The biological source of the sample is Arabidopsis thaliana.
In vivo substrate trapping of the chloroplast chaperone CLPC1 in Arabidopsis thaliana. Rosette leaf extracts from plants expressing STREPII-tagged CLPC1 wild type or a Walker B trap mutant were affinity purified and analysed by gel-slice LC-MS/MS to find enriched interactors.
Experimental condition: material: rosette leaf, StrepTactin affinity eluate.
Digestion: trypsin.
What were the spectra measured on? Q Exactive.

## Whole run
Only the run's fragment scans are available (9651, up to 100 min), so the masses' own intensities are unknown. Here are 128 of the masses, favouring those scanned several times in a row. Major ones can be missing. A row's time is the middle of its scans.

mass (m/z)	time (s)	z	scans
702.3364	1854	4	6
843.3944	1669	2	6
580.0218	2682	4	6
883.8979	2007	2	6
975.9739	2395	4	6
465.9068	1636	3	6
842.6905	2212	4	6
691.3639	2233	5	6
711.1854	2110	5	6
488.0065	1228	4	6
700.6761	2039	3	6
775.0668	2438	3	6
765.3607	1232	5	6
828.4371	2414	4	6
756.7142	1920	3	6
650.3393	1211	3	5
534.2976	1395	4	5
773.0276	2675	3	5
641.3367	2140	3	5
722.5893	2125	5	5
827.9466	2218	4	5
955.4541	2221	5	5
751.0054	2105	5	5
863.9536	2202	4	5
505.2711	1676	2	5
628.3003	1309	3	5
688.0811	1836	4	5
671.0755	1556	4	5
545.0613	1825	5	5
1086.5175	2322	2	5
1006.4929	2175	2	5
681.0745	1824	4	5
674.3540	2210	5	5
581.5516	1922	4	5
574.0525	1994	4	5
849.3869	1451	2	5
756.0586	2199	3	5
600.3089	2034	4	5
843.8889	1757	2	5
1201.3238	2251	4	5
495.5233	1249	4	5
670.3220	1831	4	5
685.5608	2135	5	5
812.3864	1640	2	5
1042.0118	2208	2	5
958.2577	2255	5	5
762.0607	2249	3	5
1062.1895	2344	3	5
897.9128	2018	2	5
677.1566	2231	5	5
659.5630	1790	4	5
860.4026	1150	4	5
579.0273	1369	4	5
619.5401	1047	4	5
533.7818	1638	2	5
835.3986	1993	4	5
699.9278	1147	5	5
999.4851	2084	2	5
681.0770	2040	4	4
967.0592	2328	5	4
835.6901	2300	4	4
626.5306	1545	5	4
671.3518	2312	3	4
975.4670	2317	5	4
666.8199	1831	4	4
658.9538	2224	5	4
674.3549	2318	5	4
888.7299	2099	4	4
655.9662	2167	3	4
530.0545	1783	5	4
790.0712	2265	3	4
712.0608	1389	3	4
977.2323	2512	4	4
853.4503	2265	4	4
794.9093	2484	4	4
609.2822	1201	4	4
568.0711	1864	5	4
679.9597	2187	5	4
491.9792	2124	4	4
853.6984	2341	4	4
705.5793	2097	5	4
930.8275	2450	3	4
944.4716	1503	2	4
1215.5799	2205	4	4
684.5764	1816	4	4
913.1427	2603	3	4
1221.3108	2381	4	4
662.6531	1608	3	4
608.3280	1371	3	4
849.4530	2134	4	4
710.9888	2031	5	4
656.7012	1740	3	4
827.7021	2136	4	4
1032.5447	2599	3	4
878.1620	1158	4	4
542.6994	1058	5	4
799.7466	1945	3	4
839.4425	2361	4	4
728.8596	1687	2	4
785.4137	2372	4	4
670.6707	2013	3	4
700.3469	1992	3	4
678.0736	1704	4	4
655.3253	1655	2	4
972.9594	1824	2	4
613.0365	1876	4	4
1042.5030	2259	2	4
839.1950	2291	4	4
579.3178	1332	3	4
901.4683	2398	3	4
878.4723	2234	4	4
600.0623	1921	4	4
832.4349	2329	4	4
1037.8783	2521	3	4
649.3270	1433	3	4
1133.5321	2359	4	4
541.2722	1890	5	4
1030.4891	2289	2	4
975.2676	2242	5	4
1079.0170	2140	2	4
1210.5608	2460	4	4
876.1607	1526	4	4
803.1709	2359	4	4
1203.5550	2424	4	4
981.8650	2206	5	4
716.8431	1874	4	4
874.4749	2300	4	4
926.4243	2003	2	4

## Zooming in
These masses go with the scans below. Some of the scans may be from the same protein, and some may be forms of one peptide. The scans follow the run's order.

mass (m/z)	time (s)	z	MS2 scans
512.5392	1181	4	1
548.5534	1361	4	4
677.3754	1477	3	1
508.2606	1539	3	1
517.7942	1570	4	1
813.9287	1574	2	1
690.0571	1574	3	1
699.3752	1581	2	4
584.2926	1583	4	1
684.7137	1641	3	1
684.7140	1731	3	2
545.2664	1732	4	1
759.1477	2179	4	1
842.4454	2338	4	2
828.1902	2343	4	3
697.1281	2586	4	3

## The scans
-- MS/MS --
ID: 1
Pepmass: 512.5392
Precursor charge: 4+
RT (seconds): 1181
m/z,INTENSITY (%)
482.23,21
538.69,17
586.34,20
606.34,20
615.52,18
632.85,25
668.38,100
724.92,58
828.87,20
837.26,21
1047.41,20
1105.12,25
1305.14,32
Identified fragments:
632.85 → y10(2+)
668.38 → y11(2+) +A
724.92 → y12(2+) +L
482.23 → b5-H2O
Putative peptide: QATAQVLASQKQLQNKYK (low, 60%)

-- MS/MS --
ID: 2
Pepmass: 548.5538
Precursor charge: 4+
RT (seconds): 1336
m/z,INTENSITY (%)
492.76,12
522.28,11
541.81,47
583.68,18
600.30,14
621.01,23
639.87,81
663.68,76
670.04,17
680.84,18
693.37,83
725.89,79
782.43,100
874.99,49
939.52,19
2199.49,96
Identified fragments:
541.81 → y9(2+)
639.87 → y11(2+) +PV
725.89 → y12(2+) +D[+57.0215]
782.43 → y13(2+) +L
874.99 → y15(2+) +GK
939.52 → y16(2+) +E
693.37 → y18(3+) +AE
Putative peptide: LAEEGKLD[+57.0215]PVVGRQPQIER (low, 40%)

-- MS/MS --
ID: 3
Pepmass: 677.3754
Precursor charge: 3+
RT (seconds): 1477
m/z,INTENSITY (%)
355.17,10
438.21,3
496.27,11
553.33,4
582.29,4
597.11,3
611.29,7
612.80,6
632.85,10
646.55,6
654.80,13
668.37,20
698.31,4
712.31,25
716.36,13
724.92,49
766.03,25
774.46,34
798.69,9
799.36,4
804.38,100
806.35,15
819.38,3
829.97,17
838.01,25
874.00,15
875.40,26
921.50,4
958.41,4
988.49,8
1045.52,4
Identified fragments:
921.50 → y7
632.85 → y10(2+) +SQK
668.37 → y11(2+) +A
724.92 → y12(2+) +L
774.46 → y13(2+) +V
874.00 → y15(2+) +AQ
582.29 → b6
829.97 → y14-NH3(2+)
Putative peptide: [-17.0265]-QATAQVLASQKQLQNKYK (high, 90%)

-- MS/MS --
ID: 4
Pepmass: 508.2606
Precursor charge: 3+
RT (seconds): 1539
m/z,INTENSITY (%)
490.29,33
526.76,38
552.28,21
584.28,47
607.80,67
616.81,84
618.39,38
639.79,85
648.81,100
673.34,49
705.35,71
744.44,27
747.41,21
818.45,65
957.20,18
Identified fragments:
490.29 → y4
618.39 → y5 +K
747.41 → y6 +E
818.45 → y7 +A
526.76 → y9(2+) +SM[+15.9949]
584.28 → y10(2+) +D
648.81 → y11(2+) +E
705.35 → y12(2+) +L
552.28 → y10-CH4SO(2+)
616.81 → y11-CH4SO(2+)
639.79 → y11-H2O(2+)
Putative peptide: LLEDSM[+15.9949]AEKMLAR (very high, 99%)

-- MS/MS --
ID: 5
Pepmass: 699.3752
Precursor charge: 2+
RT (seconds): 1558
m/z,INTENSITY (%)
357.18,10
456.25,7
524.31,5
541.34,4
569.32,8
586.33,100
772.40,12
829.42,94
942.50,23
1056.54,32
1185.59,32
Identified fragments:
586.33 → y5
772.40 → y7 +AD
829.42 → y8 +G
942.50 → y9 +L
1056.54 → y10 +N
1185.59 → y11 +E
357.18 → internal-LEN
Putative peptide: VLENLGADPSNIR (very high, 99%)

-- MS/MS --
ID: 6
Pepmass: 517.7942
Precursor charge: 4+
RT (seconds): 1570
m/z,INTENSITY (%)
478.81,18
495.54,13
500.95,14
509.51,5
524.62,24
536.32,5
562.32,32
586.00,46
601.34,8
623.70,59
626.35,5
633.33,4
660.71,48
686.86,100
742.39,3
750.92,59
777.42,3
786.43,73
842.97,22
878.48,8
Identified fragments:
478.81 → y8(2+)
536.32 → y9(2+) +D
686.86 → y12(2+) +GDE
750.92 → y13(2+) +K
500.95 → y13(3+)
786.43 → y14(2+) +A
524.62 → y14(3+)
842.97 → y15(2+) +L
562.32 → y15(3+)
878.48 → y16(2+) +A
586.00 → y16(3+)
623.70 → y17(3+) +L
742.39 → y13-NH3(2+)
777.42 → y14-H2O(2+)
Putative peptide: AQLALAKGDEDLAREALKR (high, 90%)

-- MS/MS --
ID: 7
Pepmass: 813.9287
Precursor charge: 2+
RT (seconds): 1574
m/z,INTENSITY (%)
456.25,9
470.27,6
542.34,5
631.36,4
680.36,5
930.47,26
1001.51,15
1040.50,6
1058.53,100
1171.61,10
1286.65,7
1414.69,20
Against scan 5, this peptide measures about 229.11 Da heavier. Moved by the same mass: that scan's y7 to 1001.51 (y9 here), y8 to 1058.53 (y10 here), y9 to 1171.61 (y11 here), y11 to 1414.69 (y13 here).
Identified fragments:
631.36 → y5
930.47 → y8 +DPS
1001.51 → y9 +A
1058.53 → y10 +G
1171.61 → y11 +L
1414.69 → y13 +EN
456.25 → b4
1040.50 → y10-H2O
680.36 → b7-NH3
Putative peptide: VLENLGADPSNIRTQ (high, 90%)

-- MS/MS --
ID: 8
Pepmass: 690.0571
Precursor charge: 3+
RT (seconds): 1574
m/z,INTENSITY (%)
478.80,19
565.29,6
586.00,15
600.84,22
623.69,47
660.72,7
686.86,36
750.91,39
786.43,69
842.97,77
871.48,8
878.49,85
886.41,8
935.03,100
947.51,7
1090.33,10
The same neutral mass as scan 6, in a different charge state and at about the same time. Shared peaks include that scan's y8(2+), y12(2+), y13(2+), y14(2+), y15(2+), y16(2+), y16(3+) and y17(3+).
Identified fragments:
478.80 → y8(2+)
600.84 → y10(2+) +ED
686.86 → y12(2+) +GD
750.91 → y13(2+) +K
786.43 → y14(2+) +A
842.97 → y15(2+) +L
878.49 → y16(2+) +A
586.00 → y16(3+)
935.03 → y17(2+) +L
623.69 → y17(3+)
947.51 → b18(2+)
Putative peptide: AQLALAKGDEDLAREALKR (very high, 99%)

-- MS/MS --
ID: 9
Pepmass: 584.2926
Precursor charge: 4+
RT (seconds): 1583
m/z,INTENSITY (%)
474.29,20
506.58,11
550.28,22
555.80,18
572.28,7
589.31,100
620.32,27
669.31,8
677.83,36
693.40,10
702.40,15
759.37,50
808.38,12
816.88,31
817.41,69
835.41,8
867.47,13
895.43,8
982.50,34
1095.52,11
Identified fragments:
693.40 → y5
867.47 → y7 +SS
982.50 → y8 +D
555.80 → y9(2+) +K
620.32 → y10(2+) +E
677.83 → y11(2+) +D
759.37 → y12(2+) +Y
506.58 → y12(3+)
816.88 → y13(2+) +D
474.29 → b4
589.31 → b5 +D
702.40 → b6 +L
817.41 → b7 +D
1095.52 → b9 +YD
669.31 → y11-NH3(2+)
808.38 → y13-NH3(2+)
572.28 → b5-NH3
Putative peptide: RIGFDLDYDEKDSSYNRIK (very high, 99%)

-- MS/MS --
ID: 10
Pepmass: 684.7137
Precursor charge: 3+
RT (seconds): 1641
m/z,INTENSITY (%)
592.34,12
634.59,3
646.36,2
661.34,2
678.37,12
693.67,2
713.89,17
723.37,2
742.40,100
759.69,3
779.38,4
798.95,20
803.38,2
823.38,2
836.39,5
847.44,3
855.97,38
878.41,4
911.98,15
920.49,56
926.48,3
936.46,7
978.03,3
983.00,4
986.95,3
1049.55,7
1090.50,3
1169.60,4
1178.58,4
Identified fragments:
592.34 → y10(2+)
678.37 → y11(2+) +D[+57.0215]
713.89 → y12(2+) +A
742.40 → y13(2+) +G
798.95 → y14(2+) +L
855.97 → y15(2+) +N
920.49 → y16(2+) +E
847.44 → y15-NH3(2+)
911.98 → y16-NH3(2+)
Putative peptide: VLENLGAD[+57.0215]PSNIRTQVIR (low, 40%)

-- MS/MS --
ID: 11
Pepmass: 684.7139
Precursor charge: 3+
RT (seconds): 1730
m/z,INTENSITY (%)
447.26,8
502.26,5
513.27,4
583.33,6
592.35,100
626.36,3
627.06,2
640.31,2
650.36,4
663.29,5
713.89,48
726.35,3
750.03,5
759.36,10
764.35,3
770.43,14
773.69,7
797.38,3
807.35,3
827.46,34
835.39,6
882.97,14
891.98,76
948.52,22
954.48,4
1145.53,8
Identified fragments:
592.35 → y10(2+)
713.89 → y13(2+) +GAD
770.43 → y14(2+) +L
827.46 → y15(2+) +N
891.98 → y16(2+) +E
948.52 → y17(2+) +L
513.27 → b4
626.36 → b5 +L
882.97 → b16(2+)
Putative peptide: [+57.0215]-VLENLGADPSNIRTQVIR (low, 40%)

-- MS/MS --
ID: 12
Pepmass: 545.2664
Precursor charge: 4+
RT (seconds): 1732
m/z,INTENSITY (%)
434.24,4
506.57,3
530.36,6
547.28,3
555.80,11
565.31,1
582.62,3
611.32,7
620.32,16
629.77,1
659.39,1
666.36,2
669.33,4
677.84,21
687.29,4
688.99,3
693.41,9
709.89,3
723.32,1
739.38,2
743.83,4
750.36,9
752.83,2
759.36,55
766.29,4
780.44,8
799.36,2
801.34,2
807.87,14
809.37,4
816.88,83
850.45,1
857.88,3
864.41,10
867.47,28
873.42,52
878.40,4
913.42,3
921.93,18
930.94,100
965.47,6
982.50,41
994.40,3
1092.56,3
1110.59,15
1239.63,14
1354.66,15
Compared with scan 9, the neutral mass is about 156.10 Da lighter. Shared peaks include scan 9's y7, y8, y9(2+), y10(2+), y11(2+), y12(2+), y12(3+) and y13(2+).
Identified fragments:
693.41 → y5
780.44 → y6 +S
867.47 → y7 +S
434.24 → y7(2+)
982.50 → y8 +D
1110.59 → y9 +K
555.80 → y9(2+)
1239.63 → y10 +E
620.32 → y10(2+)
1354.66 → y11 +D
677.84 → y11(2+)
759.36 → y12(2+) +Y
506.57 → y12(3+)
816.88 → y13(2+) +D
873.42 → y14(2+) +L
582.62 → y14(3+)
930.94 → y15(2+) +D
688.99 → y17(3+) +GF
965.47 → y8-NH3
547.28 → y9-NH3(2+)
611.32 → y10-H2O(2+)
669.33 → y11-NH3(2+)
750.36 → y12-H2O(2+)
807.87 → y13-H2O(2+)
864.41 → y14-H2O(2+)
921.93 → y15-H2O(2+)
Putative peptide: IGFDLDYDEKDSSYNRIK (very high, 99%)

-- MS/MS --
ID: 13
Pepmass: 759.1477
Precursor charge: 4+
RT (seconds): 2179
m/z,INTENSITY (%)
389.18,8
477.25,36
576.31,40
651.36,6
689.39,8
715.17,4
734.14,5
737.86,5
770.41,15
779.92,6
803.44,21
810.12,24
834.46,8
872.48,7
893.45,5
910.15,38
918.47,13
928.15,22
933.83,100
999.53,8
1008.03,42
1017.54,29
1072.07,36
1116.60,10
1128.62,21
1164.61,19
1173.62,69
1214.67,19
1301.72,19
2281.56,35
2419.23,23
Identified fragments:
477.25 → y4
576.31 → y5 +V
689.39 → y6 +L
803.44 → y7 +N
918.47 → y8 +D
1017.54 → y9 +V
1116.60 → y10 +V
1173.62 → y11 +G
1301.72 → y12 +K
651.36 → y12(2+)
1008.03 → y18(2+)
1072.07 → y19(2+) +K
1128.62 → y20(2+) +L
1214.67 → y22(2+) +TA
810.12 → y22(3+)
910.15 → y25(3+) +DNA
933.83 → y26(3+) +A
999.53 → y9-H2O
770.41 → y14-H2O(2+)
Putative peptide: SFADNATALKTQLDQQKGVVDNLVSNTR (very high, 99%)

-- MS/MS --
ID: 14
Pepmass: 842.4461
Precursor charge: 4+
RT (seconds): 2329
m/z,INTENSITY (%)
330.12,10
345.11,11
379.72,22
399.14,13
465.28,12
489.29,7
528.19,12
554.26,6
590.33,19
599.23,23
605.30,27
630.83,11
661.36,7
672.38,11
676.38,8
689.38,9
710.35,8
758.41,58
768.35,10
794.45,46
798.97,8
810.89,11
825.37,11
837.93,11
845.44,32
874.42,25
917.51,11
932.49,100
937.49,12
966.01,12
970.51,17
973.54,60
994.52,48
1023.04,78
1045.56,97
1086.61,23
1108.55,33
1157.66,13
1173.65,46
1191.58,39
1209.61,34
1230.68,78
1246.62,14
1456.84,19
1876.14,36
Identified fragments:
489.29 → y4
590.33 → y5 +T
661.36 → y6 +A
758.41 → y7 +P
379.72 → y7(2+)
845.44 → y8 +S
932.49 → y9 +S
1045.56 → y10 +L
1230.68 → y11 +K[+57.0215]
672.38 → y12(2+) +I
1456.84 → y13 +L
794.45 → y14(2+) +M
1023.04 → y18(2+)
465.28 → b4
676.38 → b6 +PN
937.49 → b8 +FN
994.52 → b9 +G
1108.55 → b10 +N
1209.61 → b11 +T
605.30 → b11(2+)
1191.58 → b11-H2O
710.35 → b13-H2O(2+)
825.37 → b15-NH3(2+)
837.93 → precursor-H2O(4+)
Putative peptide: IITHPNFNGNTLDNDIMLIK[+57.0215]LSSPATLNSR (moderate, 70%)

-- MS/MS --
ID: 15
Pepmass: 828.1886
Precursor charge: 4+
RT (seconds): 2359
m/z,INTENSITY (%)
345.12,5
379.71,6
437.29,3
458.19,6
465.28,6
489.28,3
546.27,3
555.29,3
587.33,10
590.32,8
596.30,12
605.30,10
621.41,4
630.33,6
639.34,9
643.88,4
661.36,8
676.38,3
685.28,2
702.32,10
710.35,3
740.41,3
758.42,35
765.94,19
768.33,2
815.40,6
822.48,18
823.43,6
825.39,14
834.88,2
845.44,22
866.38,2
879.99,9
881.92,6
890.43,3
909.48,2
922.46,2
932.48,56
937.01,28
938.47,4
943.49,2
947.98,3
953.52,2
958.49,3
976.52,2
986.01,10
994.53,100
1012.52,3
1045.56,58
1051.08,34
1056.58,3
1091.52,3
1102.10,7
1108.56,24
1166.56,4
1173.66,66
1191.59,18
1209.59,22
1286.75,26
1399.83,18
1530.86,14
Identified fragments:
489.28 → y4
590.32 → y5 +T
661.36 → y6 +A
758.42 → y7 +P
379.71 → y7(2+)
845.44 → y8 +S
932.48 → y9 +S
1045.56 → y10 +L
1173.66 → y11 +K
587.33 → y11(2+)
1286.75 → y12 +I
643.88 → y12(2+)
1399.83 → y13 +L
1530.86 → y14 +M
765.94 → y14(2+)
822.48 → y15(2+) +I
879.99 → y16(2+) +D
937.01 → y17(2+) +N
1051.08 → y19(2+) +LD
465.28 → b4
676.38 → b6 +PN
823.43 → b7 +F
994.53 → b9 +NG
1108.56 → b10 +N
1209.59 → b11 +T
605.30 → b11(2+)
890.43 → b16(2+)
1012.52 → b18(2+) +ML
740.41 → y7-H2O
986.01 → y18-NH3(2+)
976.52 → b9-H2O
1091.52 → b10-NH3
546.27 → b10-NH3(2+)
1191.59 → b11-H2O
596.30 → b11-H2O(2+)
710.35 → b13-H2O(2+)
825.39 → b15-NH3(2+)
881.92 → b16-NH3(2+)
437.29 → a4
458.19 → internal-LDND
Putative peptide: IITHPNFNGNTLDNDIMLIKLSSPATLNSR (very high, 99%)

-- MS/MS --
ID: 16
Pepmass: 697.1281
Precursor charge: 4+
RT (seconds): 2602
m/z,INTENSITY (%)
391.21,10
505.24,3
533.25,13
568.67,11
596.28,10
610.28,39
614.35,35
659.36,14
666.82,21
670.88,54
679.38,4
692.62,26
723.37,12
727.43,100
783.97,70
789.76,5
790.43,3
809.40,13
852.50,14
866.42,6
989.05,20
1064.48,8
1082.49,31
Identified fragments:
659.36 → y7
614.35 → y12(2+)
670.88 → y13(2+) +L
727.43 → y14(2+) +L
783.97 → y15(2+) +L
852.50 → y16(2+) +H
568.67 → y16(3+)
989.05 → y19(2+) +GSE
789.76 → y22(3+) +NYI
533.25 → b5
809.40 → b7 +YI
866.42 → b8 +G
1082.49 → b10 +SE
610.28 → b11(2+) +H
666.82 → b12(2+) +L
723.37 → b13(2+) +L
1064.48 → b10-H2O
692.62 → precursor-H2O(4+)
Putative peptide: [-17.0265]-QLGHNYIGSEHLLLGLLREGEGVAAR (high, 90%)

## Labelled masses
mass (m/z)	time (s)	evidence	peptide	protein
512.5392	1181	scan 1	QATAQVLASQKQLQNKYK (uncertain)	VIPP1, if the peptide is right
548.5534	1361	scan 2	LAEEGKLD[+57.0215]PVVGRQPQIER (only a guess)	CLPC1 (or a close relative), if the peptide is right
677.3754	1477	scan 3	[-17.0265]-QATAQVLASQKQLQNKYK	VIPP1
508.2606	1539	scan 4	LLEDSM[+15.9949]AEKMLAR	CLPC1
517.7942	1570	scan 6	AQLALAKGDEDLAREALKR	VIPP1
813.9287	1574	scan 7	VLENLGADPSNIRTQ	CLPC1 (or a close relative)
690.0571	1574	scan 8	AQLALAKGDEDLAREALKR	VIPP1
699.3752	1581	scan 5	VLENLGADPSNIR	CLPC1 (or a close relative)
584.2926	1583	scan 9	RIGFDLDYDEKDSSYNRIK	CLPC1
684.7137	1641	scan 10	VLENLGAD[+57.0215]PSNIRTQVIR (only a guess)	CLPC1 (or a close relative), if the peptide is right
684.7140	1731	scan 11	[+57.0215]-VLENLGADPSNIRTQVIR (only a guess)	CLPC1 (or a close relative), if the peptide is right
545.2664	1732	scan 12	IGFDLDYDEKDSSYNRIK	CLPC1
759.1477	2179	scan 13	SFADNATALKTQLDQQKGVVDNLVSNTR	VIPP1
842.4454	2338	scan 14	IITHPNFNGNTLDNDIMLIK[+57.0215]LSSPATLNSR (uncertain)	Trypsin (P00761) of Sus scrofa, a contaminant, if the peptide is right
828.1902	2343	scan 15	IITHPNFNGNTLDNDIMLIKLSSPATLNSR	Trypsin (P00761) of Sus scrofa, a contaminant
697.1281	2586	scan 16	[-17.0265]-QLGHNYIGSEHLLLGLLREGEGVAAR	CLPC1 (or a close relative)

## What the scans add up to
- Scans 3, 6, 8 and 13: 3 peptides of Membrane-associated protein VIPP1, chloroplastic (VIPP1, O80796). These scans cover residues 116-133, 146-164 and 167-194 of its 330 residues. Scan 1 may belong here too.
- Scans 4, 5, 7, 9, 12 and 16: 6 peptides of Chaperone protein ClpC1, chloroplastic (CLPC1, Q9FI56). These scans cover residues 190-230, 771-789 and 875-887 of its 929 residues. 3 of the peptides could also come from a close relative. Scans 2, 10 and 11 may belong here too.